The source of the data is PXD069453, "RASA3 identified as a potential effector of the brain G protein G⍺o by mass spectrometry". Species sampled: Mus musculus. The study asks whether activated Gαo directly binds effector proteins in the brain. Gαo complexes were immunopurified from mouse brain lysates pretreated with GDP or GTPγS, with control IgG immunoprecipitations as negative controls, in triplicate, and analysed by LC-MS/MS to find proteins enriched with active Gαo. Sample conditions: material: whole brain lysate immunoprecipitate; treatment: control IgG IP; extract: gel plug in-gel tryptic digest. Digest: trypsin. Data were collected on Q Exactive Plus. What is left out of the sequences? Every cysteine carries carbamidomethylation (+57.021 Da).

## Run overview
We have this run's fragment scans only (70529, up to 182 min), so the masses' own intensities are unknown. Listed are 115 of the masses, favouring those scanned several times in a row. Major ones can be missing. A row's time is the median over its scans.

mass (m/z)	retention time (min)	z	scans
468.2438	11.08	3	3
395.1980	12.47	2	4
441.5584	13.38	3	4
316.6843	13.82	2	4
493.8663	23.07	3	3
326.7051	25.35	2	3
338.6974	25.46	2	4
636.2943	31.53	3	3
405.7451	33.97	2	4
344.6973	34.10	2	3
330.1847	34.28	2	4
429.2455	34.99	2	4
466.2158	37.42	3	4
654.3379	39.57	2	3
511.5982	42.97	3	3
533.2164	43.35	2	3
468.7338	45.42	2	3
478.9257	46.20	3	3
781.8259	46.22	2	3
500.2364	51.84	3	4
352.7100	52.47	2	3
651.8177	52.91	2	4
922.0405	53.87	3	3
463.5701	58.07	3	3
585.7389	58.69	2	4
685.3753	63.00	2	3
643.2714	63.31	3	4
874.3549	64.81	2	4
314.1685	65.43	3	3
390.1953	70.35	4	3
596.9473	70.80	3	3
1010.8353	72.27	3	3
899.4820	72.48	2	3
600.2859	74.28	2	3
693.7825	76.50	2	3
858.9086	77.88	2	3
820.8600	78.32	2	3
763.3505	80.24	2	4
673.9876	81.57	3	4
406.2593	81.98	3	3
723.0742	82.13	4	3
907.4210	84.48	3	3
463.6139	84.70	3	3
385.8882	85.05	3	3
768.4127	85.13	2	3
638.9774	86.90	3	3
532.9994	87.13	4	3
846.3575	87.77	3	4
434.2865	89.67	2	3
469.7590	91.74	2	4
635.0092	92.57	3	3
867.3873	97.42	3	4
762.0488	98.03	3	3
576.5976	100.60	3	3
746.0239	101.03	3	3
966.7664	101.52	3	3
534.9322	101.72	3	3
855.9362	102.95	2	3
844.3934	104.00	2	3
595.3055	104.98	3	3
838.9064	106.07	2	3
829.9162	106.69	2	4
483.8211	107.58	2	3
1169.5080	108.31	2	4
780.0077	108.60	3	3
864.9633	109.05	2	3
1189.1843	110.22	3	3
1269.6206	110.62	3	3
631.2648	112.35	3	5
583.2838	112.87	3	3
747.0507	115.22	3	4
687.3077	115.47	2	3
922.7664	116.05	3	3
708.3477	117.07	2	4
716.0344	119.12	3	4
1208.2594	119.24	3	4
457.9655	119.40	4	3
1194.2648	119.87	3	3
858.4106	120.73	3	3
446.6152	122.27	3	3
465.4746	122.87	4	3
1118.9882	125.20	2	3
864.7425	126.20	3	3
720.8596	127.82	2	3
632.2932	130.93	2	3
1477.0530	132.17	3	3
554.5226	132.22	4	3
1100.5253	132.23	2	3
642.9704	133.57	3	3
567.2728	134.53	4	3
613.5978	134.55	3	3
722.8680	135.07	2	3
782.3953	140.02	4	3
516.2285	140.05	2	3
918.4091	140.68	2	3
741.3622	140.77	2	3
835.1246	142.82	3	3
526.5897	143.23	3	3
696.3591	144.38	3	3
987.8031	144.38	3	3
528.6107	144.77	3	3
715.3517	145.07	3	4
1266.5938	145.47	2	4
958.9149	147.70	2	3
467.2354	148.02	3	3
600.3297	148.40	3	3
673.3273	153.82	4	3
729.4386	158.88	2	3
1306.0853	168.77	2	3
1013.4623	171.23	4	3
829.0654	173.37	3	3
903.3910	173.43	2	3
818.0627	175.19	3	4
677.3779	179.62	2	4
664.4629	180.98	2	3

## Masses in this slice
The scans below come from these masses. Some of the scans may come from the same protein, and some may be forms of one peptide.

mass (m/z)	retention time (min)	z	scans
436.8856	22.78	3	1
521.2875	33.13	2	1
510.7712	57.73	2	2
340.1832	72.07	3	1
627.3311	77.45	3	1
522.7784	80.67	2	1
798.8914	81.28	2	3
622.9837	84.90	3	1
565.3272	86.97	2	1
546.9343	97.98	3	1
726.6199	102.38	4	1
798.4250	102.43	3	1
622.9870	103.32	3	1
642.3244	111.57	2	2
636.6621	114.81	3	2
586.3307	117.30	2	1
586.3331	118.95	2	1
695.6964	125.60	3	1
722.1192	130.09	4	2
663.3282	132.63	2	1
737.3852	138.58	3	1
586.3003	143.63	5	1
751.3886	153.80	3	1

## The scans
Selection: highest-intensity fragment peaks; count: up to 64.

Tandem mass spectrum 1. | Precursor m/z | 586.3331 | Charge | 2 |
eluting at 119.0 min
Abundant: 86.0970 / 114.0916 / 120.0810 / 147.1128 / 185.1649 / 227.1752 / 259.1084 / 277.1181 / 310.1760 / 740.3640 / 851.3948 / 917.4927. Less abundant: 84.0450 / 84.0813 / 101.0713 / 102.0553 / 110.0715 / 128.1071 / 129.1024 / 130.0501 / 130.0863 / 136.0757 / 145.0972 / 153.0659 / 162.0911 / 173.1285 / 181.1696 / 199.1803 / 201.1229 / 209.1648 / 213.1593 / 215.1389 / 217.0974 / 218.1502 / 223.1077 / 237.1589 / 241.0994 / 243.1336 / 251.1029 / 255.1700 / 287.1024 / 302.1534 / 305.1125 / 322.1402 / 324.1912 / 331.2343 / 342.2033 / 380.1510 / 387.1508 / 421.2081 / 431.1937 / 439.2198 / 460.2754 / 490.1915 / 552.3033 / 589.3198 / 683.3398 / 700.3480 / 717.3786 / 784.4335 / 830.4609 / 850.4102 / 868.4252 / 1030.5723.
Annotation: 147.11 is y1 +K | 218.15 is y2 +A | 331.23 is y3 +I | 460.28 is y4 +E | 589.32 is y5 +E | 717.38 is y6 +Q | 830.46 is y7 +L | 917.49 is y8 +S | 1030.57 is y9 +L | 255.17 is b2 +[Acetyl]-VL | 342.20 is b3 +S | 129.10 is y1-H2O | 130.09 is y1-NH3 | 201.12 is y2-NH3 | 700.35 is y6-NH3 | 237.16 is b2-H2O | 324.19 is b3-H2O | 114.09 is a1 | 227.18 is a2 | 215.14 is internal-EI-CO | 243.13 is internal-EI | 387.15 is internal-QEE | 84.05 is Imm-E-H2O | 84.08 is Imm-K-NH3 | 86.10 is Imm-L/I | 101.07 is Imm-Q | 102.06 is Imm-E
Sequence: [Acetyl]-VLSLQEEIAK
Confidence: 80%
Source protein: Unconventional myosin-Va (Myo5a, Q99104), if the peptide is right

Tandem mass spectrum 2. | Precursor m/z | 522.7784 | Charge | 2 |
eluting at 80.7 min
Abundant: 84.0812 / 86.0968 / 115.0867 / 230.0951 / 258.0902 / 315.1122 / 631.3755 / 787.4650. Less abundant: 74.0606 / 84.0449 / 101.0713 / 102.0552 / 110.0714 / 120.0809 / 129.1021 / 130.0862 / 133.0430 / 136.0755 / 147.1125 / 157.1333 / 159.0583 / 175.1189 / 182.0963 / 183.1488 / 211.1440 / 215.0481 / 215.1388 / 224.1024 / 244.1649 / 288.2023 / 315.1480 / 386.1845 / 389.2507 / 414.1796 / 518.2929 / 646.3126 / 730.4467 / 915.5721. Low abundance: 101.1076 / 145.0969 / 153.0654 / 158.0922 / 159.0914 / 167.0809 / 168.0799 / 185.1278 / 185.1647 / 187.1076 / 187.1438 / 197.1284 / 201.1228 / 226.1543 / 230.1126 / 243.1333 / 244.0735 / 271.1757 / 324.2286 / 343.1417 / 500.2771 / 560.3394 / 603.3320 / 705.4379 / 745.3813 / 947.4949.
Annotation: 175.12 is y1 +R | 288.20 is y2 +I | 389.25 is y3 +T | 518.29 is y4 +E | 631.38 is y5 +L | 730.45 is y6 +V | 787.47 is y7 +G | 947.49 is y8 +C | 258.09 is b2 +[Delta:H(2)C(2)]-AC | 315.11 is b3 +G | 414.18 is b4 +V | 158.09 is y1-NH3 | 271.18 is y2-NH3 | 500.28 is y4-H2O | 230.10 is a2 | 386.18 is a4 | 187.14 is internal-TI-CO | 197.13 is internal-TI-H2O | 215.14 is internal-TI | 243.13 is internal-LE | 74.06 is Imm-T | 84.04 is Imm-E-H2O | 86.10 is Imm-L/I | 102.06 is Imm-E | 133.04 is Imm-C(cam)
Sequence: [Delta:H(2)C(2)]-ACGVLETIR
Confidence: 90%
Source protein: Unconventional myosin-Va (Myo5a, Q99104) (or a close relative)

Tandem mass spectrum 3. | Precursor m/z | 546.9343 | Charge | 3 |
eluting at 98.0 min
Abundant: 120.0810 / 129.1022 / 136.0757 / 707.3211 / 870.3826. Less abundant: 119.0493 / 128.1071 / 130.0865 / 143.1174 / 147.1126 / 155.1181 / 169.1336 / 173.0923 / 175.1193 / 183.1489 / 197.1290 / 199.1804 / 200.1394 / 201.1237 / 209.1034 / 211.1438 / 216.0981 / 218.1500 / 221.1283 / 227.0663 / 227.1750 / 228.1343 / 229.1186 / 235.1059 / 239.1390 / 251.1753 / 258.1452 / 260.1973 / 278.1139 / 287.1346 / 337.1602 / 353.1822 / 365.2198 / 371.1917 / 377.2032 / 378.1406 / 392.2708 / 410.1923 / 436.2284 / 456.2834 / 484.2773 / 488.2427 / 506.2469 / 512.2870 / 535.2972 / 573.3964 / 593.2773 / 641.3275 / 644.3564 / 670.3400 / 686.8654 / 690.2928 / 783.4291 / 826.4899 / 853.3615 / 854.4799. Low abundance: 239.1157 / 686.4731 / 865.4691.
Annotation: 147.11 is y1 +K | 377.20 is y3 +TE | 506.25 is y4 +E | 593.28 is y5 +S | 707.32 is y6 +N | 870.38 is y7 +Y | 371.19 is b3 +[Acetyl]-LTN | 484.28 is b4 +L | 670.34 is b6 +EG | 129.10 is y1-H2O | 130.09 is y1-NH3 | 258.15 is y2-H2O | 690.29 is y6-NH3 | 853.36 is y7-NH3 | 239.14 is b2-H2O | 353.18 is b3-H2O | 128.11 is a1 | 456.28 is a4 | 200.14 is internal-NL-CO | 216.10 is internal-TN | 228.13 is internal-NL | 278.11 is internal-YN | 136.08 is Imm-Y
Sequence: [Acetyl]-LTNLEGVYNSETEK
Confidence: 90%
Source protein: Unconventional myosin-Va (Myo5a, Q99104)

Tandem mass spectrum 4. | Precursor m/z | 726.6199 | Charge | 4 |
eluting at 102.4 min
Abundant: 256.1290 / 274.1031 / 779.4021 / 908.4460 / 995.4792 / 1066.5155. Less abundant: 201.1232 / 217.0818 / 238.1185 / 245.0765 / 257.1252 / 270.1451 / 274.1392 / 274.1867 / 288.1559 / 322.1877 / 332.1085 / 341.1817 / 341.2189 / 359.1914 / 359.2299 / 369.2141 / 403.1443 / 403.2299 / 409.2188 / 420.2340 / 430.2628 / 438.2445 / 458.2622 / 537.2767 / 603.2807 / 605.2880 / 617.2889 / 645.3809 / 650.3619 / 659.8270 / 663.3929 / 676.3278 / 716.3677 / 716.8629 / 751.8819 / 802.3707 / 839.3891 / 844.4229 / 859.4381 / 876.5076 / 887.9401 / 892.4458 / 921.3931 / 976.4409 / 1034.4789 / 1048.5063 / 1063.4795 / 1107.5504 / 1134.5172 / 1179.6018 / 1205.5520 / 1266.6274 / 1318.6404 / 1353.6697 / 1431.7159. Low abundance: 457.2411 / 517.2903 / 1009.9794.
Annotation: 438.24 is y4 | 663.39 is y6 +PK | 876.51 is y8 +NV | 921.39 is b7 | 1034.48 is b8 +L | 420.23 is y4-H2O | 256.13 is b4-NH3++
Sequence: LEERYDDLKEEMTLM[Oxidation]LNVPKPGHK at M+2
Confidence: 35%
Close rivals: LEERYDDLKEEM[Oxidation]TLMLNVPKPGHK at M+2 [25%]
Source protein: Unconventional myosin-Va (Myo5a, Q99104), if the peptide is right

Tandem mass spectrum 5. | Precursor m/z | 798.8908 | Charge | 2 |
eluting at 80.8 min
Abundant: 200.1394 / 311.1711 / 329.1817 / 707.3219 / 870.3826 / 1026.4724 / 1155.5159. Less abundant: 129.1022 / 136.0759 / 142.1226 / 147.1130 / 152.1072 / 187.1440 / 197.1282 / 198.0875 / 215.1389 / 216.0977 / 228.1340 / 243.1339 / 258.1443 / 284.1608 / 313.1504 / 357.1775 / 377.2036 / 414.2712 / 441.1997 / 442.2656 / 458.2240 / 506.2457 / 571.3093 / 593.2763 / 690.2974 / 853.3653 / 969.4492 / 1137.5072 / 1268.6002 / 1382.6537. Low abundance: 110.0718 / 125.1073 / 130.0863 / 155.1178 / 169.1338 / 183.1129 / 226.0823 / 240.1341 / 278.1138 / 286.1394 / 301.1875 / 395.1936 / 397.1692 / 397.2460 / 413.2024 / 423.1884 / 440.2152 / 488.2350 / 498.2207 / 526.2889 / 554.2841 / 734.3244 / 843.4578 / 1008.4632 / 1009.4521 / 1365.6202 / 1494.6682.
Against scan 3, the neutral mass is about 42.01 Da lighter. Shared peaks include scan 3's y1, y3, y4, y5, y6 and y7. Shifted by that mass: that scan's b3 to 329.18, b4 to 442.27.
Annotation: 147.11 is y1 +K | 377.20 is y3 +TE | 506.25 is y4 +E | 593.28 is y5 +S | 707.32 is y6 +N | 870.38 is y7 +Y | 969.45 is y8 +V | 1026.47 is y9 +G | 1155.52 is y10 +E | 1268.60 is y11 +L | 1382.65 is y12 +N | 215.14 is b2 +LT | 329.18 is b3 +N | 442.27 is b4 +L | 571.31 is b5 +E | 129.10 is y1-H2O | 130.09 is y1-NH3 | 258.14 is y2-H2O | 488.24 is y4-H2O | 690.30 is y6-NH3 | 853.37 is y7-NH3 | 1008.46 is y9-H2O | 1009.45 is y9-NH3 | 1137.51 is y10-H2O | 1365.62 is y12-NH3 | 197.13 is b2-H2O | 311.17 is b3-H2O | 554.28 is b5-NH3 | 187.14 is a2 | 301.19 is a3 | 414.27 is a4 | 198.09 is internal-TN-H2O | 200.14 is internal-NL-CO | 216.10 is internal-TN | 228.13 is internal-NL | 243.13 is internal-LE | 278.11 is internal-YN | 286.14 is internal-EGV | 357.18 is internal-NLE | 458.22 is internal-TNLE | 136.08 is Imm-Y
Sequence: LTNLEGVYNSETEK
Confidence: 99%
Source protein: Unconventional myosin-Va (Myo5a, Q99104)

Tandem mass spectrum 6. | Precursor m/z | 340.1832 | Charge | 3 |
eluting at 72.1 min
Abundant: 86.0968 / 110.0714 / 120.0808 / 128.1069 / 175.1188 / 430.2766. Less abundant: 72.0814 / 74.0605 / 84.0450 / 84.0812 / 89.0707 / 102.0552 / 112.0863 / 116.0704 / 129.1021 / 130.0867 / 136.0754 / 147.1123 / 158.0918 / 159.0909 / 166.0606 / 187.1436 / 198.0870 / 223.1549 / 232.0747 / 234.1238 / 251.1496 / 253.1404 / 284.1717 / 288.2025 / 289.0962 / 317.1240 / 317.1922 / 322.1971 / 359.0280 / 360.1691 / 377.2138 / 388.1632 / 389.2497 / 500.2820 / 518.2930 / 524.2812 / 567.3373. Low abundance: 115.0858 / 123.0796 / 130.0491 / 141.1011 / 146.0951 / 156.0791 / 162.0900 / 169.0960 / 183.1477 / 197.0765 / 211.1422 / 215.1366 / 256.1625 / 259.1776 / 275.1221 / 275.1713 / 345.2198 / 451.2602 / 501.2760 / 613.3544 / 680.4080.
Compared with scan 2, the neutral mass is about 26.01 Da lighter. Shared peaks include scan 2's y1, y2, y3 and y4. Shifted by that mass: scan 2's b2 to 232.07, b3 to 289.10, b4 to 388.16.
Annotation: 175.12 is y1 +R | 288.20 is y2 +I | 389.25 is y3 +T | 518.29 is y4 +E | 232.07 is b2 +AC | 289.10 is b3 +G | 388.16 is b4 +V | 158.09 is y1-NH3 | 500.28 is y4-H2O | 360.17 is a4 | 72.08 is Imm-V | 74.06 is Imm-T | 84.05 is Imm-E-H2O | 86.10 is Imm-L/I | 102.06 is Imm-E | 112.09 is Imm-R-NH3
Sequence: ACGVLETIR
Confidence: 99%
Source protein: Unconventional myosin-Va (Myo5a, Q99104) (or a close relative)

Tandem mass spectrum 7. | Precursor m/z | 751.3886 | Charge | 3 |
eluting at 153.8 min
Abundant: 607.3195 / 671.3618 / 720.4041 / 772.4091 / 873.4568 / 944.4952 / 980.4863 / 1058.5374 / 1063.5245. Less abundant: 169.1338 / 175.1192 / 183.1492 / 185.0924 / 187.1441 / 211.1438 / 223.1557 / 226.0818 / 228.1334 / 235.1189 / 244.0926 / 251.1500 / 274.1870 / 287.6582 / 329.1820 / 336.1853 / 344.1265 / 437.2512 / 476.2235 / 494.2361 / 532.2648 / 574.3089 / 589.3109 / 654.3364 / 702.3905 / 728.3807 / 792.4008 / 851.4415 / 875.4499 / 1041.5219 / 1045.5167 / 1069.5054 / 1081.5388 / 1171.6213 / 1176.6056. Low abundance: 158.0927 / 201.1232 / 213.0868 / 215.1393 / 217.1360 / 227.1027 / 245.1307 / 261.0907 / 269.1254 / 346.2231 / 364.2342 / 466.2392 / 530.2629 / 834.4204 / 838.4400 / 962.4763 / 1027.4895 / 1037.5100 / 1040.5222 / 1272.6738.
Annotation: 175.12 is y1 +R | 274.19 is y2 +V | 437.25 is y3 +Y | 574.31 is y4 +H | 287.66 is y4++ | 671.36 is y5 +P | 336.19 is y5++ | 772.41 is y6 +T | 873.46 is y7 +T | 944.50 is y8 +A | 1058.54 is y9 +N | 1171.62 is y10 +L | 1272.67 is y11 +T | 244.09 is b2 +[Acetyl]-NS | 494.24 is b4 +LH | 607.32 is b5 +L | 720.40 is b6 +L | 851.44 is b7 +M | 980.49 is b8 +E | 1081.54 is b9 +T | 158.09 is y1-NH3 | 654.34 is y5-NH3 | 1040.52 is y9-H2O | 226.08 is b2-H2O | 476.22 is b4-H2O | 589.31 is b5-H2O | 702.39 is b6-H2O | 834.42 is b7-NH3 | 962.48 is b8-H2O | 1063.52 is b9-H2O | 532.26 is b9-H2O++ | 1176.61 is b10-H2O | 329.18 is a3 | 466.24 is a4 | 187.14 is internal-TL-CO | 201.12 is internal-SL | 215.14 is internal-TL | 217.14 is internal-LM-CO | 223.16 is internal-LH-CO | 228.13 is internal-LN | 235.12 is internal-PH | 245.13 is internal-LM | 251.15 is internal-LH | 261.09 is internal-ME | 364.23 is internal-LHL
Sequence: [Acetyl]-NSLHLLMETLNATTPHYVR
Confidence: 90%
Source protein: Unconventional myosin-Va (Myo5a, Q99104)

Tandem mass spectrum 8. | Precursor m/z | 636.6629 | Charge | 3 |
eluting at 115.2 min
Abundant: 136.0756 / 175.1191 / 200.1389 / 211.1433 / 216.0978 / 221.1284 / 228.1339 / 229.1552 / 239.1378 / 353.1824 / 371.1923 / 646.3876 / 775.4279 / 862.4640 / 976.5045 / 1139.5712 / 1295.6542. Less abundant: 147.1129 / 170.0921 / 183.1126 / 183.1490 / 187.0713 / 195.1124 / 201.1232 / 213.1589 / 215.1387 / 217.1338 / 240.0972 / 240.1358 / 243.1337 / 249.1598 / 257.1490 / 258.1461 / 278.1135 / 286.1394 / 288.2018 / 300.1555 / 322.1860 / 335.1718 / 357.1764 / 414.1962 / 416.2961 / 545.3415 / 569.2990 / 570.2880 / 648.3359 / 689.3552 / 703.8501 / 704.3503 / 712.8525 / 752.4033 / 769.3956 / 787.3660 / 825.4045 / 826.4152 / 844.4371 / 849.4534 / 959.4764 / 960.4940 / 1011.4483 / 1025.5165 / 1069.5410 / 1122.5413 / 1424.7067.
Compared with scan 3, the neutral mass is about 269.19 Da heavier. The peaks in common include scan 3's b3. Shifted by that mass: that scan's y1 to 416.30 (y3 here), y3 to 646.39 (y5 here), y4 to 775.43 (y6 here), y5 to 862.46 (y7 here), y6 to 976.50 (y8 here).
Annotation: 175.12 is y1 +R | 288.20 is y2 +L | 416.30 is y3 +K | 545.34 is y4 +E | 646.39 is y5 +T | 775.43 is y6 +E | 862.46 is y7 +S | 976.50 is y8 +N | 1139.57 is y9 +Y | 570.29 is y9++ | 1295.65 is y11 +GV | 648.34 is y11++ | 1424.71 is y12 +E | 712.85 is y12++ | 826.42 is y14++ +NL | 257.15 is b2 +[Acetyl]-LT | 371.19 is b3 +N | 769.40 is b7 | 200.14 is y3-NH3++ | 844.44 is y7-H2O | 959.48 is y8-NH3 | 1122.54 is y9-NH3 | 703.85 is y12-H2O++ | 704.35 is y12-NH3++ | 239.14 is b2-H2O | 353.18 is b3-H2O | 229.16 is a2 | 187.07 is internal-EG | 215.14 is internal-LE-CO | 216.10 is internal-TN | 228.13 is internal-NL | 240.14 is internal-EK-H2O | 243.13 is internal-LE | 258.15 is internal-EK | 278.11 is internal-YN | 286.14 is internal-EGV | 300.16 is internal-LEG | 357.18 is internal-NLE | 414.20 is internal-NLEG | 136.08 is Imm-Y
Sequence: [Acetyl]-LTNLEGVYNSETEKLR
Confidence: 85%
Source protein: Unconventional myosin-Va (Myo5a, Q99104)

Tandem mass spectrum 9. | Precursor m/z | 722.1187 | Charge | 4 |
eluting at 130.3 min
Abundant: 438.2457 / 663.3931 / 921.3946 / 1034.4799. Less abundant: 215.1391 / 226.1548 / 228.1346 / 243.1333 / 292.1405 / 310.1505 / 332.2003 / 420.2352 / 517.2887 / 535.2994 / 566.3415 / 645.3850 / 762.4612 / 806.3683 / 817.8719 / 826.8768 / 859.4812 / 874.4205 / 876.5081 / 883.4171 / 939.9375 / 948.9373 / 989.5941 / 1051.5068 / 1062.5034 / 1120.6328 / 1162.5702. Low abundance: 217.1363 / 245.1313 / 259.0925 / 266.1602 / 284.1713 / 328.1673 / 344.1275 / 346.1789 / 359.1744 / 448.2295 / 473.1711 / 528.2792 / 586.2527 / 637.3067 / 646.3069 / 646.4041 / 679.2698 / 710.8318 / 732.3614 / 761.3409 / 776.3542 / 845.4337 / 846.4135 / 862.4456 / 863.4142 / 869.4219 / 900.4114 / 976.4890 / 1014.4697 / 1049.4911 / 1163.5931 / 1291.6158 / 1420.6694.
Annotation: 284.17 is y2 +HK | 438.25 is y4 +PG | 566.34 is y5 +K | 663.39 is y6 +P | 332.20 is y6++ | 762.46 is y7 +V | 876.51 is y8 +N | 989.59 is y9 +L | 1120.63 is y10 +M | 862.45 is y15++ | 243.13 is b2 +LE | 528.28 is b4 +ER | 806.37 is b6 +YD | 921.39 is b7 +D | 1034.48 is b8 +L | 1162.57 is b9 +K | 1291.62 is b10 +E | 646.31 is b10++ | 1420.67 is b11 +E | 710.83 is b11++ | 776.35 is b12++ +M | 826.88 is b13++ +T | 883.42 is b14++ +L | 948.94 is b15++ +M | 1062.50 is b17++ +LN | 266.16 is y2-H2O | 420.24 is y4-H2O | 859.48 is y8-NH3 | 637.31 is b10-H2O++ | 817.87 is b13-H2O++ | 874.42 is b14-H2O++ | 939.94 is b15-H2O++ | 215.14 is a2 | 217.14 is internal-LM-CO | 226.15 is internal-PK | 228.13 is internal-LN | 245.13 is internal-LM | 259.09 is internal-EE | 292.14 is internal-PGH | 328.17 is internal-MTL-H2O | 346.18 is internal-MTL | 359.17 is internal-MLN | 517.29 is internal-PKPGH
Sequence: LEERYDDLKEEMTLMLNVPKPGHK
Confidence: 99%
Source protein: Unconventional myosin-Va (Myo5a, Q99104)

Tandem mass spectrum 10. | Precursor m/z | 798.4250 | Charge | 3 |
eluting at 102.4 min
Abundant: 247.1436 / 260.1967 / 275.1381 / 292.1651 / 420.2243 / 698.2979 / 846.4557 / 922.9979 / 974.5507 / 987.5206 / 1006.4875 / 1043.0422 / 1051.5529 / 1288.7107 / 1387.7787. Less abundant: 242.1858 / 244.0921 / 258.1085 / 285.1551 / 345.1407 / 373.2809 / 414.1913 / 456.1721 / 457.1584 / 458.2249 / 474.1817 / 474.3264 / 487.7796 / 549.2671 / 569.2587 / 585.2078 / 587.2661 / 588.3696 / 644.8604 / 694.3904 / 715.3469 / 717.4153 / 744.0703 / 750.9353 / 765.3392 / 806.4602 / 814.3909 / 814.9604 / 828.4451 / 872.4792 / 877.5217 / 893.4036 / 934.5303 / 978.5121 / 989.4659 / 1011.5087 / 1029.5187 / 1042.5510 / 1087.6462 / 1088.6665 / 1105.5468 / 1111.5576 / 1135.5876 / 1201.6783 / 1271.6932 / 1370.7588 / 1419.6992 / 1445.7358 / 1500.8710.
Annotation: 260.20 is y2 +LK | 373.28 is y3 +L | 474.33 is y4 +T | 588.37 is y5 +N | 717.42 is y6 +E | 846.46 is y7 +E | 974.55 is y8 +K | 487.78 is y8++ | 1087.65 is y9 +L | 1201.68 is y10 +N | 1288.71 is y11 +S | 644.86 is y11++ | 1387.78 is y12 +V | 694.39 is y12++ | 1500.87 is y13 +L | 750.94 is y13++ | 814.96 is y14++ +Q | 872.48 is y15++ +D | 923.00 is y16++ +T | 987.52 is y17++ +E | 1051.55 is y18++ +Q | 744.07 is y19+++ +K | 292.17 is b2 +YK | 420.22 is b3 +Q | 549.27 is b4 +E | 275.14 is b4++ | 765.34 is b6 +TD | 893.40 is b7 +Q | 1006.49 is b8 +L | 1105.55 is b9 +V | 1419.70 is b12 +SNL | 242.19 is y2-H2O | 828.45 is y7-H2O | 1271.69 is y11-NH3 | 1370.76 is y12-NH3 | 806.46 is y14-NH3++ | 978.51 is y17-H2O++ | 1042.55 is y18-H2O++ | 1043.04 is y18-NH3++ | 989.47 is b8-NH3 | 244.09 is internal-DQ | 258.11 is internal-QE | 345.14 is internal-TDQ | 458.22 is internal-TDQL | 474.18 is internal-QETD
Sequence: YKQETDQLVSNLKEENTLLK
Confidence: 99%
Source protein: Unconventional myosin-Va (Myo5a, Q99104)

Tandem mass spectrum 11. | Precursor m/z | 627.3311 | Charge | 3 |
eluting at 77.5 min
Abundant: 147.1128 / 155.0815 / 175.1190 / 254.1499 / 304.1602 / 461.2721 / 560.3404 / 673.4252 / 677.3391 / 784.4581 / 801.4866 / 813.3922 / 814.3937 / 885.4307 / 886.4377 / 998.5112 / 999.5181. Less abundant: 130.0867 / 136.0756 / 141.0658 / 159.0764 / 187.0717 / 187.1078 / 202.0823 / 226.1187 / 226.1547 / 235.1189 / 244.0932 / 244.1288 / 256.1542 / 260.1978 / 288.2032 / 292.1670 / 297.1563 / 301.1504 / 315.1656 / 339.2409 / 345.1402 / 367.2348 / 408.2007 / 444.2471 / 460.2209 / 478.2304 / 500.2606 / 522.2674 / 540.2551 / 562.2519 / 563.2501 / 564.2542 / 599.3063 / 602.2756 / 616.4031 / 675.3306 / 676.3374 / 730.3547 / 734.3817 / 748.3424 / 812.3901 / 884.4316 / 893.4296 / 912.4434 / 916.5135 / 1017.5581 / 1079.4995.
Annotation: 147.11 is y1 +K | 260.20 is y2 +L | 461.27 is y4 +SN | 560.34 is y5 +V | 673.43 is y6 +L | 801.49 is y7 +Q | 916.51 is y8 +D | 1017.56 is y9 +T | 187.07 is b2 +AD | 315.17 is b3 +K | 478.23 is b4 +Y | 734.38 is b6 +KQ | 1079.50 is b9 +ETD | 540.26 is b9++ | 130.09 is y1-NH3 | 444.25 is y4-NH3 | 784.46 is y7-NH3 | 297.16 is b3-H2O | 460.22 is b4-H2O | 159.08 is a2 | 301.15 is internal-VSN | 345.14 is internal-TDQ | 136.08 is Imm-Y
Sequence: ADKYKQETDQLVSNLK
Confidence: 99%
Source protein: Unconventional myosin-Va (Myo5a, Q99104)

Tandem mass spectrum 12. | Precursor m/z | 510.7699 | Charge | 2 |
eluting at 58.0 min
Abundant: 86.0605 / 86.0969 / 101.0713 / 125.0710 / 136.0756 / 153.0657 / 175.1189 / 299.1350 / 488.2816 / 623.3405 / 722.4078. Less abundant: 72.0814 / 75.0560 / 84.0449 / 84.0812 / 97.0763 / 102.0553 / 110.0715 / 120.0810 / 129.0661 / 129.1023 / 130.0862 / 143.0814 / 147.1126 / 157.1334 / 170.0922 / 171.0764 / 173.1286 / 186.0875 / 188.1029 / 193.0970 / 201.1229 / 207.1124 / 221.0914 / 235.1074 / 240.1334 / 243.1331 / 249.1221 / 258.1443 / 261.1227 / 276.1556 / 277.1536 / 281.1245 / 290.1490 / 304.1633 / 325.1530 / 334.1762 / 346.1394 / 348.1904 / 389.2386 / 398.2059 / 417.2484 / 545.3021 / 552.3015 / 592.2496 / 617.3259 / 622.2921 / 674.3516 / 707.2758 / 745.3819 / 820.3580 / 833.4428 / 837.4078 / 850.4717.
Annotation: 147.11 is y1 +K | 276.16 is y2 +E | 389.24 is y3 +L | 552.30 is y4 +Y | 623.34 is y5 +A | 722.41 is y6 +V | 850.47 is y7 +Q | 171.08 is b2 +[Acetyl]-AG | 299.14 is b3 +Q | 398.21 is b4 +V | 745.38 is b7 +AYL | 129.10 is y1-H2O | 130.09 is y1-NH3 | 258.14 is y2-H2O | 833.44 is y7-NH3 | 153.07 is b2-H2O | 281.12 is b3-H2O | 86.06 is a1 | 143.08 is a2 | 186.09 is internal-GQ | 207.11 is internal-AY-CO | 235.11 is internal-AY | 243.13 is internal-LE | 277.15 is internal-YL | 334.18 is internal-VAY | 348.19 is internal-AYL | 72.08 is Imm-V | 84.04 is Imm-E-H2O | 84.08 is Imm-K-NH3 | 86.10 is Imm-L/I | 101.07 is Imm-Q | 102.06 is Imm-E | 136.08 is Imm-Y
Sequence: [Acetyl]-AGQVAYLEK
Confidence: 80%
Source protein: Unconventional myosin-Va (Myo5a, Q99104) (or a close relative), if the peptide is right

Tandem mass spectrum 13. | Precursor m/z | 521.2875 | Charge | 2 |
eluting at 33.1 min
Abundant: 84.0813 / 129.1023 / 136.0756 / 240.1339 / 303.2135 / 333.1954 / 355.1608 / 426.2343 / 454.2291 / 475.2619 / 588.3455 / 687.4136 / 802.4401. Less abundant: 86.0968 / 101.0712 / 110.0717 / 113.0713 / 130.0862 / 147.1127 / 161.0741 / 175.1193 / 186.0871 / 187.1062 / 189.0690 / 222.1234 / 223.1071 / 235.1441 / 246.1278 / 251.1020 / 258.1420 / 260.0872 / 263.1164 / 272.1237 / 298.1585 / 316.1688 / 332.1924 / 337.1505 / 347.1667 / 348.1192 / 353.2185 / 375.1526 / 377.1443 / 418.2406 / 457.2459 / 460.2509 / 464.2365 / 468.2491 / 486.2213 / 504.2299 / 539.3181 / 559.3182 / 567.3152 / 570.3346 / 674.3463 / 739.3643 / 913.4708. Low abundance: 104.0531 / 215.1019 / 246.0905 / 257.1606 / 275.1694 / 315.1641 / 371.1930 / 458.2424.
Annotation: 147.11 is y1 +K | 303.21 is y2 +R | 418.24 is y3 +D | 475.26 is y4 +G | 588.35 is y5 +L | 687.41 is y6 +V | 802.44 is y7 +D | 240.13 is b2 +[Gln->pyro-Glu]-QK | 355.16 is b3 +D | 454.23 is b4 +V | 567.32 is b5 +L | 739.36 is b7 +GD | 129.10 is y1-H2O | 130.09 is y1-NH3 | 570.33 is y5-H2O | 222.12 is b2-H2O | 223.11 is b2-NH3 | 337.15 is b3-H2O | 426.23 is a4 | 539.32 is a5 | 187.11 is internal-DV-CO | 215.10 is internal-DV | 84.08 is Imm-K-NH3 | 86.10 is Imm-L/I | 101.07 is Imm-Q
Sequence: [Gln->pyro-Glu]-QKDVLGDRK
Confidence: 99%
Source protein: Unconventional myosin-Va (Myo5a, Q99104)

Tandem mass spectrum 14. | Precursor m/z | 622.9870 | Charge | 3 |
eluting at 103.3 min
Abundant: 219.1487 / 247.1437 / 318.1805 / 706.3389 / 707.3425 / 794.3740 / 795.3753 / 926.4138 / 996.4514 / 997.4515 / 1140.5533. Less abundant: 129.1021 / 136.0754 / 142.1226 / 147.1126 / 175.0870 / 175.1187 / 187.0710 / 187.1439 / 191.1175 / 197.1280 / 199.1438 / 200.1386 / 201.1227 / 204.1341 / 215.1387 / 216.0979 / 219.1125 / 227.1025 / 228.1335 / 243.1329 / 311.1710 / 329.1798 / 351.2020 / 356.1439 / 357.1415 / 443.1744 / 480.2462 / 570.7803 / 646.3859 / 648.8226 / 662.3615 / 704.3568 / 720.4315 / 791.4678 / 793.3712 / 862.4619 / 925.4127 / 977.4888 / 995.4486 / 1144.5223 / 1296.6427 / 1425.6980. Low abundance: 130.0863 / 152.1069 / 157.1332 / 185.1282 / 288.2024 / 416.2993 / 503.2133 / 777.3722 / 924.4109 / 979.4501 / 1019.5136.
Compared with scan 8, the neutral mass is about 41.03 Da lighter. Recurring here: that scan's y1, y2, y3, y5 and y7.
Annotation: 175.12 is y1 +R | 288.20 is y2 +L | 416.30 is y3 +K | 646.39 is y5 +TE | 862.46 is y7 +SE | 977.49 is y8 +N[Deamidated] | 1140.55 is y9 +Y | 570.78 is y9++ | 1296.64 is y11 +GV | 648.82 is y11++ | 215.14 is b2 +LT | 329.18 is b3 +N | 200.14 is y3-NH3++ | 480.25 is y8-H2O++ | 197.13 is b2-H2O | 311.17 is b3-H2O | 187.14 is a2 | 136.08 is Imm-Y
Sequence: LTNLEGVYN[Deamidated]SETEKLR
Confidence: 99%
Source protein: Unconventional myosin-Va (Myo5a, Q99104)

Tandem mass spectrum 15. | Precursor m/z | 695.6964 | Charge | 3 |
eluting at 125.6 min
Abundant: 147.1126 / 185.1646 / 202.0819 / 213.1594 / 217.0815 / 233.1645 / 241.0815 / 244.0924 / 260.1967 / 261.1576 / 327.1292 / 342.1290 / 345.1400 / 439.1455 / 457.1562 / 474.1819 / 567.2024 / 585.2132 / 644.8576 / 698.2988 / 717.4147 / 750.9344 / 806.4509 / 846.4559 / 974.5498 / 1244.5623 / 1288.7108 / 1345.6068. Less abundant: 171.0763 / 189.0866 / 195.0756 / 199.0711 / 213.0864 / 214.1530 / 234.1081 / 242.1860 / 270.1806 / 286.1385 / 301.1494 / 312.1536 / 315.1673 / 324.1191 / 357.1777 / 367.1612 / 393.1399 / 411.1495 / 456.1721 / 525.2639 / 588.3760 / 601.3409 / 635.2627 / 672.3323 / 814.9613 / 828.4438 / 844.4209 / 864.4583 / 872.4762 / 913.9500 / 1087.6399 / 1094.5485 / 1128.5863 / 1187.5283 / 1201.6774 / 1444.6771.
Compared with scan 10, this peptide measures about 308.19 Da lighter. Shared peaks include scan 10's y8, y9, y10, y11, y11++, y13++, y14++ and y15++. Moved by the same mass: that scan's b4 to 241.08 (b2 here), b6 to 457.16 (b4 here), b7 to 585.21 (b5 here), b8 to 698.30 (b6 here).
Annotation: 147.11 is y1 +K | 260.20 is y2 +L | 588.38 is y5 +NTL | 717.41 is y6 +E | 846.46 is y7 +E | 974.55 is y8 +K | 1087.64 is y9 +L | 1201.68 is y10 +N | 601.34 is y10++ | 1288.71 is y11 +S | 644.86 is y11++ | 750.93 is y13++ +LV | 814.96 is y14++ +Q | 872.48 is y15++ +D | 241.08 is b2 +[Gln->pyro-Glu]-QE | 342.13 is b3 +T | 457.16 is b4 +D | 585.21 is b5 +Q | 698.30 is b6 +L | 242.19 is y2-H2O | 828.44 is y7-H2O | 806.45 is y14-NH3++ | 324.12 is b3-H2O | 439.15 is b4-H2O | 567.20 is b5-H2O | 213.09 is a2 | 185.16 is internal-LV-CO | 189.09 is internal-TD-CO | 199.07 is internal-TD-H2O | 202.08 is internal-SN | 213.16 is internal-LV | 217.08 is internal-TD | 244.09 is internal-DQ | 301.15 is internal-VSN | 315.17 is internal-SNL | 327.13 is internal-TDQ-H2O | 345.14 is internal-TDQ | 357.18 is internal-DQL | 474.18 is internal-ETDQ
Sequence: [Gln->pyro-Glu]-QETDQLVSNLKEENTLLK
Confidence: 99%
Source protein: Unconventional myosin-Va (Myo5a, Q99104)

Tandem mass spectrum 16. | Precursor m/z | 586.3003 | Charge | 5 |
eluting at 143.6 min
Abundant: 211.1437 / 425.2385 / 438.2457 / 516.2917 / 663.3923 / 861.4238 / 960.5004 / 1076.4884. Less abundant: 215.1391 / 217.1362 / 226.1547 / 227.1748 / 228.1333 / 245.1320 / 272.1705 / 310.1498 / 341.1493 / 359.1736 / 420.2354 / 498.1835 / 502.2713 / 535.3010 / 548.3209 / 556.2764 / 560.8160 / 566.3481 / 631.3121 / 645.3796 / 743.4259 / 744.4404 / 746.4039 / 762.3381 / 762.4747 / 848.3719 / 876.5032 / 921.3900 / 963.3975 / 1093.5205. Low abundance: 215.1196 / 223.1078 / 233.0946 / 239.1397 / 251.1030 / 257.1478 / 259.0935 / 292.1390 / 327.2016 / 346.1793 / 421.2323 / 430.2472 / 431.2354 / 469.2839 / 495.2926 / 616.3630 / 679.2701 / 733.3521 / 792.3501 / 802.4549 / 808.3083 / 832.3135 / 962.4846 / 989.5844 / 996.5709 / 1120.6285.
Annotation: 438.25 is y4 | 566.35 is y5 +K | 663.39 is y6 +P | 876.50 is y8 +NV | 989.58 is y9 +L | 495.29 is y9++ | 1120.63 is y10 +M | 560.82 is y10++ | 733.35 is b5 | 848.37 is b6 +D | 963.40 is b7 +D | 1076.49 is b8 +L | 420.24 is y4-H2O | 430.25 is y8-NH3++ | 257.15 is a2 | 292.14 is internal-PGH | 327.20 is internal-LNV | 346.18 is internal-MTL | 359.17 is internal-MLN
Sequence: [Acetyl]-LEERYDDLKEEMTLMLNVPKPGHK
Confidence: 35%
Source protein: Unconventional myosin-Va (Myo5a, Q99104), if the peptide is right

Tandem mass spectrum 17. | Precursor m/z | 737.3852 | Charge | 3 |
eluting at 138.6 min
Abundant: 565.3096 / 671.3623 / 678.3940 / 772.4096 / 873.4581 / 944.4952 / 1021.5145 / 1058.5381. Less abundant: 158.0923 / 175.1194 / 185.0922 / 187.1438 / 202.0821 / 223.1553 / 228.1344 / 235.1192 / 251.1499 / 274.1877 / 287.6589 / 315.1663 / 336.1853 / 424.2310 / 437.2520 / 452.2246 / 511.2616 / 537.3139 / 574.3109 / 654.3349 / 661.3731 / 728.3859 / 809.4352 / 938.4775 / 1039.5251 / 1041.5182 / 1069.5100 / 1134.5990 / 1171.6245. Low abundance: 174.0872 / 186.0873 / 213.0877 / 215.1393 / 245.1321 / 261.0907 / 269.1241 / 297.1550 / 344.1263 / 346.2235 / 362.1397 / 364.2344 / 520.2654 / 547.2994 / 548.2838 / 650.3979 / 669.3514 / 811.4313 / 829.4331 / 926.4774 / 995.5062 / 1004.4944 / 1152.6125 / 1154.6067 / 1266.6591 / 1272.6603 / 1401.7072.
Against scan 7, the neutral mass is about 42.01 Da lighter. The peaks in common include that scan's y5, y5++, y6, y7, y8, y9, y10 and y11. Shifted by that mass: scan 7's b2 to 202.08, b4 to 452.22, b5 to 565.31, b6 to 678.39, b7 to 809.44.
Annotation: 175.12 is y1 +R | 274.19 is y2 +V | 437.25 is y3 +Y | 574.31 is y4 +H | 287.66 is y4++ | 671.36 is y5 +P | 336.19 is y5++ | 772.41 is y6 +T | 873.46 is y7 +T | 944.50 is y8 +A | 1058.54 is y9 +N | 1171.62 is y10 +L | 1272.66 is y11 +T | 1401.71 is y12 +E | 202.08 is b2 +NS | 315.17 is b3 +L | 452.22 is b4 +H | 565.31 is b5 +L | 678.39 is b6 +L | 809.44 is b7 +M | 938.48 is b8 +E | 1039.53 is b9 +T | 520.27 is b9++ | 1152.61 is b10 +L | 1266.66 is b11 +N | 669.35 is b12++ +A | 158.09 is y1-NH3 | 654.33 is y5-NH3 | 926.48 is y8-H2O | 1041.52 is y9-NH3 | 1154.61 is y10-NH3 | 297.16 is b3-H2O | 547.30 is b5-H2O | 548.28 is b5-NH3 | 661.37 is b6-NH3 | 1021.51 is b9-H2O | 511.26 is b9-H2O++ | 1134.60 is b10-H2O | 174.09 is a2 | 424.23 is a4 | 537.31 is a5 | 650.40 is a6 | 186.09 is internal-NA | 187.14 is internal-TL-CO | 215.14 is internal-TL | 223.16 is internal-LH-CO | 228.13 is internal-LN | 235.12 is internal-PH | 245.13 is internal-LM | 251.15 is internal-LH | 261.09 is internal-ME | 344.13 is internal-MET-H2O | 362.14 is internal-MET | 364.23 is internal-LHL
Sequence: NSLHLLMETLNATTPHYVR
Confidence: 99%
Source protein: Unconventional myosin-Va (Myo5a, Q99104)

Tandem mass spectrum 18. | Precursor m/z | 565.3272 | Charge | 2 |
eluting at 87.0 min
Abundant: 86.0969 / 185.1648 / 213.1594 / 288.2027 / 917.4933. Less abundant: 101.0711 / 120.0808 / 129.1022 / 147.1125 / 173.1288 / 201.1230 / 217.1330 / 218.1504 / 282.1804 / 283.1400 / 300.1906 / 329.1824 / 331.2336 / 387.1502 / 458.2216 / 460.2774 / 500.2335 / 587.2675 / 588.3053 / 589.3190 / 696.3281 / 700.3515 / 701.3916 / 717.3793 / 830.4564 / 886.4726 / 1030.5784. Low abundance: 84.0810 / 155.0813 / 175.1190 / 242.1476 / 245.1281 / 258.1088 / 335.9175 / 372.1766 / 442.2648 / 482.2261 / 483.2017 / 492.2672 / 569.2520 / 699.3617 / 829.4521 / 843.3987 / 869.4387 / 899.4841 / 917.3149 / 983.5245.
Annotation: 147.11 is y1 +K | 218.15 is y2 +A | 331.23 is y3 +I | 460.28 is y4 +E | 589.32 is y5 +E | 717.38 is y6 +Q | 830.46 is y7 +L | 917.49 is y8 +S | 1030.58 is y9 +L | 213.16 is b2 +VL | 300.19 is b3 +S | 129.10 is y1-H2O | 201.12 is y2-NH3 | 442.26 is y4-H2O | 699.36 is y6-H2O | 700.35 is y6-NH3 | 899.48 is y8-H2O | 282.18 is b3-H2O | 185.16 is a2 | 242.15 is internal-LQ | 258.11 is internal-QE | 329.18 is internal-SLQ | 372.18 is internal-EEI | 387.15 is internal-QEE | 458.22 is internal-SLQE | 500.23 is internal-LQEE | 84.08 is Imm-K-NH3 | 86.10 is Imm-L/I | 101.07 is Imm-Q
Sequence: VLSLQEEIAK
Confidence: 99%
Source protein: Unconventional myosin-Va (Myo5a, Q99104)
Further peaks fit a co-eluting peptide: FPGQLNADLR/2 at m/z 565.80, with 175.12 is y1 | 245.13 is b2 | 288.20 is y2 | 588.31 is y5 | 701.39 is y6 | 829.45 is y7 | 843.40 is b8 | 886.47 is y8 | 983.52 is y9

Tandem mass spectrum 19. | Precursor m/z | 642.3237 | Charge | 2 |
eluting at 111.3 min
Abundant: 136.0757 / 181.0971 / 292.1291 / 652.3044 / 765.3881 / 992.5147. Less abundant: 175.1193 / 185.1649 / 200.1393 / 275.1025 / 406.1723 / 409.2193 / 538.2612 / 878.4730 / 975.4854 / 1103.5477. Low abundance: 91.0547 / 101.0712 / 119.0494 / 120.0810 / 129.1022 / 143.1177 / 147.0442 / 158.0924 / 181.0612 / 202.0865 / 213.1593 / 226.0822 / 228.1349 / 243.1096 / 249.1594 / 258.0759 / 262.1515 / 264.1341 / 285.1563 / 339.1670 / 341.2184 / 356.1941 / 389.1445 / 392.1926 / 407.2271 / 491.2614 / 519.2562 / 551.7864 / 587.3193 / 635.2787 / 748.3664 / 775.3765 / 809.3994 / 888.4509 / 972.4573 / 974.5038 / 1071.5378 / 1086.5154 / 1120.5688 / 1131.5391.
Annotation: 175.12 is y1 +R | 262.15 is y2 +S | 409.22 is y3 +F | 538.26 is y4 +E | 652.30 is y5 +N | 765.39 is y6 +L | 878.47 is y7 +L | 992.51 is y8 +N | 1120.57 is y9 +Q | 292.13 is b2 +YQ | 406.17 is b3 +N | 519.26 is b4 +L | 158.09 is y1-NH3 | 392.19 is y3-NH3 | 635.28 is y5-NH3 | 748.37 is y6-NH3 | 974.50 is y8-H2O | 975.49 is y8-NH3 | 1103.55 is y9-NH3 | 551.79 is y9-H2O++ | 275.10 is b2-NH3 | 389.14 is b3-NH3 | 264.13 is a2 | 491.26 is a4 | 200.14 is internal-NL-CO | 228.13 is internal-NL | 243.11 is internal-QN | 341.22 is internal-NLL | 356.19 is internal-QNL | 101.07 is Imm-Q | 120.08 is Imm-F | 136.08 is Imm-Y
Sequence: YQNLLNEFSR
Confidence: 99%
Source protein: Unconventional myosin-Va (Myo5a, Q99104)

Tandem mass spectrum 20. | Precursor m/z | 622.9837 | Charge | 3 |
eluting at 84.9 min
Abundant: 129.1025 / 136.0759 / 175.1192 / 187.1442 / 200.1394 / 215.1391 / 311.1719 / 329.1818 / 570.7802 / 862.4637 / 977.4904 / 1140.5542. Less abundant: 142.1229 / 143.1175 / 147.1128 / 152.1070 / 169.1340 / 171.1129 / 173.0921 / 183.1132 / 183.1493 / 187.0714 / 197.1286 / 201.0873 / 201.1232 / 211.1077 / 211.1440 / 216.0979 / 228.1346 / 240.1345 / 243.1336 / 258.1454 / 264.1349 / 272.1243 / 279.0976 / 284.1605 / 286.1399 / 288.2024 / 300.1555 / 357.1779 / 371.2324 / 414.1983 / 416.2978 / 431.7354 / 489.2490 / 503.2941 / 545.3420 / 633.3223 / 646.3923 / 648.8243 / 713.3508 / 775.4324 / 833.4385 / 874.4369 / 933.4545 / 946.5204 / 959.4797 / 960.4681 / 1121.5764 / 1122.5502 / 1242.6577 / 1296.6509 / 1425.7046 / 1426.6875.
Same precursor as scan 14, but 18 min earlier. The peaks in common include scan 14's y3, y5, y7, y8, y9, y9++, y11 and y11++.
Annotation: 175.12 is y1 +R | 288.20 is y2 +L | 416.30 is y3 +K | 545.34 is y4 +E | 646.39 is y5 +T | 775.43 is y6 +E | 862.46 is y7 +S | 431.74 is y7++ | 977.49 is y8 +N[Deamidated] | 489.25 is y8++ | 1140.55 is y9 +Y | 570.78 is y9++ | 1296.65 is y11 +GV | 648.82 is y11++ | 713.35 is y12++ +E | 215.14 is b2 +LT | 329.18 is b3 +N | 200.14 is y3-NH3++ | 959.48 is y8-H2O | 960.47 is y8-NH3 | 1122.55 is y9-H2O | 197.13 is b2-H2O | 311.17 is b3-H2O | 187.14 is a2 | 187.07 is internal-EG | 216.10 is internal-TN | 228.13 is internal-NL | 240.13 is internal-EK-H2O | 243.13 is internal-LE | 258.15 is internal-EK | 279.10 is internal-YN[Deamidated] | 286.14 is internal-EGV | 300.16 is internal-LEG | 357.18 is internal-NLE | 371.23 is internal-EKL | 414.20 is internal-NLEG | 136.08 is Imm-Y
Sequence: LTNLEGVYN[Deamidated]SETEKLR
Confidence: 99%
Source protein: Unconventional myosin-Va (Myo5a, Q99104)

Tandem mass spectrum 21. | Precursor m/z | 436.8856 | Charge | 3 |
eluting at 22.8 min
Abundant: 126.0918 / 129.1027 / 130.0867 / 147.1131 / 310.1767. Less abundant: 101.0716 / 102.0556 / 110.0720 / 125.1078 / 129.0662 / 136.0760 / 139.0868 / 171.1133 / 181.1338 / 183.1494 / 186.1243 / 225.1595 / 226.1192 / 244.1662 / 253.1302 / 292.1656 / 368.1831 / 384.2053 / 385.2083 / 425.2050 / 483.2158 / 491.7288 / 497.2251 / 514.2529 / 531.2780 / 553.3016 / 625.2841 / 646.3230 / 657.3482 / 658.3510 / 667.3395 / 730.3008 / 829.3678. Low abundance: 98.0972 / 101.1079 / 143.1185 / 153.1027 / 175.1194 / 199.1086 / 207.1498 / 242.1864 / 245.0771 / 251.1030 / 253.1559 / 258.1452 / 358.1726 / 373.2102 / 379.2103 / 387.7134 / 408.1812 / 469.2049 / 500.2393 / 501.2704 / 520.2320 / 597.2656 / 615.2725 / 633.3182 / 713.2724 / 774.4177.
Annotation: 147.11 is y1 +K | 310.18 is y2 +Y | 425.21 is y3 +D | 553.30 is y4 +K | 667.34 is y5 +N | 520.23 is y8++ +DEQ | 171.11 is b1 +[Acetyl]-K | 385.21 is b3 +VD | 514.25 is b4 +E | 500.24 is b8++ | 129.10 is y1-H2O | 130.09 is y1-NH3 | 292.17 is y2-H2O | 408.18 is y3-NH3 | 253.16 is b2-NH3 | 368.18 is b3-NH3 | 497.23 is b4-NH3 | 625.28 is b5-NH3 | 491.73 is b8-NH3++ | 143.12 is a1 | 242.19 is a2 | 245.08 is internal-DE | 358.17 is internal-NKD | 101.07 is Imm-Q | 101.11 is Imm-K | 102.06 is Imm-E | 136.08 is Imm-Y
Sequence: [Acetyl]-KVDEQNKDYK
Confidence: 90%
Source protein: Unconventional myosin-Va (Myo5a, Q99104)

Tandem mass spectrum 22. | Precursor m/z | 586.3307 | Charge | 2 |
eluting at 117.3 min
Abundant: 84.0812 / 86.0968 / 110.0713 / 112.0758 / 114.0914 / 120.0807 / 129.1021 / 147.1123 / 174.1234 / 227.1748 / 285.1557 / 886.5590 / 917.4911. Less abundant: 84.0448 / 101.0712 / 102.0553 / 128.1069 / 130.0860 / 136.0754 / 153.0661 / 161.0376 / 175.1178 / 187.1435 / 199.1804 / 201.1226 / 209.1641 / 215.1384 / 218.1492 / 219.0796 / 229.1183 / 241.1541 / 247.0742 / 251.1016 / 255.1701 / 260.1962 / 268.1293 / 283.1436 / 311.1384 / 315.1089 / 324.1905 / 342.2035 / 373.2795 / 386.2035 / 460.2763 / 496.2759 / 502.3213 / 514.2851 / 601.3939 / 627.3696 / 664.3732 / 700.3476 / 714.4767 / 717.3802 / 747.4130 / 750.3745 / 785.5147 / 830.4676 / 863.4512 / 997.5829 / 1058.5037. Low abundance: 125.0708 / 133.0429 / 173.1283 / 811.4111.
Against scan 18, this peptide measures about 42.01 Da heavier. The peaks in common include scan 18's y1, y2, y4, y6, y7 and y8. Moved by the same mass: that scan's b2 to 255.17, b3 to 342.20.
Annotation: 147.11 is y1 +K | 218.15 is y2 +A | 460.28 is y4 +EI | 717.38 is y6 +QE | 830.47 is y7 +L | 917.49 is y8 +S | 255.17 is b2 +[Acetyl]-VL | 342.20 is b3 +S | 129.10 is y1-H2O | 130.09 is y1-NH3 | 201.12 is y2-NH3 | 700.35 is y6-NH3 | 324.19 is b3-H2O | 114.09 is a1 | 227.17 is a2 | 84.04 is Imm-E-H2O | 84.08 is Imm-K-NH3 | 86.10 is Imm-L/I | 101.07 is Imm-Q | 102.06 is Imm-E
Sequence: [Acetyl]-VLSLQEEIAK
Confidence: 80%
Source protein: Unconventional myosin-Va (Myo5a, Q99104), if the peptide is right

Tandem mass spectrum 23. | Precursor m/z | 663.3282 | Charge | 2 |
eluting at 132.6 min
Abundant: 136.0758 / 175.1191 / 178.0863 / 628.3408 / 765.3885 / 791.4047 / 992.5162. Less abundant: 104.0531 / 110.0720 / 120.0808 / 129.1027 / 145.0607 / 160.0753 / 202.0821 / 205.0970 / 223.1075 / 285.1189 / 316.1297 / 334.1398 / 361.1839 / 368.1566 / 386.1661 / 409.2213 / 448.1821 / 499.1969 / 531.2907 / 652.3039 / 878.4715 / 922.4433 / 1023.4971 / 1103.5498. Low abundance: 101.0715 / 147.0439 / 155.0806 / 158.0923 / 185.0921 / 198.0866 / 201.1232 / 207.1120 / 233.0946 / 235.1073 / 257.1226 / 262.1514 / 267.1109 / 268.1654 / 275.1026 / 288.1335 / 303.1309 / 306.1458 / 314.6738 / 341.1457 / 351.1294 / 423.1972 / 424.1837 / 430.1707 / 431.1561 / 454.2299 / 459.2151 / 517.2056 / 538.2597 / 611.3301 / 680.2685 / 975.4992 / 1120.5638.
Against scan 19, this peptide measures about 42.01 Da heavier. Recurring here: scan 19's y2, y3, y4, y5, y6, y7, y8 and y9. Moved by the same mass: scan 19's b2 to 334.14, b3 to 448.18.
Annotation: 175.12 is y1 +R | 262.15 is y2 +S | 409.22 is y3 +F | 538.26 is y4 +E | 652.30 is y5 +N | 765.39 is y6 +L | 878.47 is y7 +L | 992.52 is y8 +N | 1120.56 is y9 +Q | 334.14 is b2 +[Acetyl]-YQ | 448.18 is b3 +N | 158.09 is y1-NH3 | 1103.55 is y9-NH3 | 316.13 is b2-H2O | 430.17 is b3-H2O | 431.16 is b3-NH3 | 178.09 is a1 | 306.15 is a2 | 207.11 is internal-FS-CO | 235.11 is internal-FS | 101.07 is Imm-Q | 120.08 is Imm-F | 136.08 is Imm-Y
Sequence: [Acetyl]-YQNLLNEFSR
Confidence: 85%
Source protein: Unconventional myosin-Va (Myo5a, Q99104)

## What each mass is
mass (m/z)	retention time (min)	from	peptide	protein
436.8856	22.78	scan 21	[Acetyl]-KVDEQNKDYK	Myo5a
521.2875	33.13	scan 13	[Gln->pyro-Glu]-QKDVLGDRK	Myo5a
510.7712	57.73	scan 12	[Acetyl]-AGQVAYLEK (uncertain)	Myo5a (or a close relative), if the peptide is right
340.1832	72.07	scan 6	ACGVLETIR	Myo5a (or a close relative)
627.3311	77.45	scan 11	ADKYKQETDQLVSNLK	Myo5a
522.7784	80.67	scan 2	[Delta:H(2)C(2)]-ACGVLETIR	Myo5a (or a close relative)
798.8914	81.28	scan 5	LTNLEGVYNSETEK	Myo5a
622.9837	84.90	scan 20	LTNLEGVYN[Deamidated]SETEKLR	Myo5a
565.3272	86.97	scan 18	VLSLQEEIAK	Myo5a
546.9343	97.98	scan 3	[Acetyl]-LTNLEGVYNSETEK	Myo5a
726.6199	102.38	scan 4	LEERYDDLKEEMTLM[Oxidation]LNVPKPGHK at M+2 (only a guess)	Myo5a, if the peptide is right
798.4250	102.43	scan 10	YKQETDQLVSNLKEENTLLK	Myo5a
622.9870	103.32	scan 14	LTNLEGVYN[Deamidated]SETEKLR	Myo5a
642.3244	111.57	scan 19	YQNLLNEFSR	Myo5a
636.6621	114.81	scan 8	[Acetyl]-LTNLEGVYNSETEKLR	Myo5a
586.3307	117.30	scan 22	[Acetyl]-VLSLQEEIAK (uncertain)	Myo5a, if the peptide is right
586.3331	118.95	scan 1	[Acetyl]-VLSLQEEIAK (uncertain)	Myo5a, if the peptide is right
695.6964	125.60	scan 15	[Gln->pyro-Glu]-QETDQLVSNLKEENTLLK	Myo5a
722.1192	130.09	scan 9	LEERYDDLKEEMTLMLNVPKPGHK	Myo5a
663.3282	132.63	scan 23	[Acetyl]-YQNLLNEFSR	Myo5a
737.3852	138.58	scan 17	NSLHLLMETLNATTPHYVR	Myo5a
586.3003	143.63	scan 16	[Acetyl]-LEERYDDLKEEMTLMLNVPKPGHK (only a guess)	Myo5a, if the peptide is right
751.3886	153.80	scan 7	[Acetyl]-NSLHLLMETLNATTPHYVR	Myo5a

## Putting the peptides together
- Scans 2, 3, 5, 6, 7, 8, 9, 10, 11, 13, 14, 15, 17, 18, 19, 20, 21 and 23: 12 peptides of Unconventional myosin-Va (Myo5a, Q99104). These scans cover residues 641-659, 683-691, 716-724, 935-944, 950-965, 985-994, 1013-1035 and 1078-1111 of its 1853 residues. 1 of the peptides could also come from a close relative. Scans 1, 4, 12, 16 and 22 may belong here too.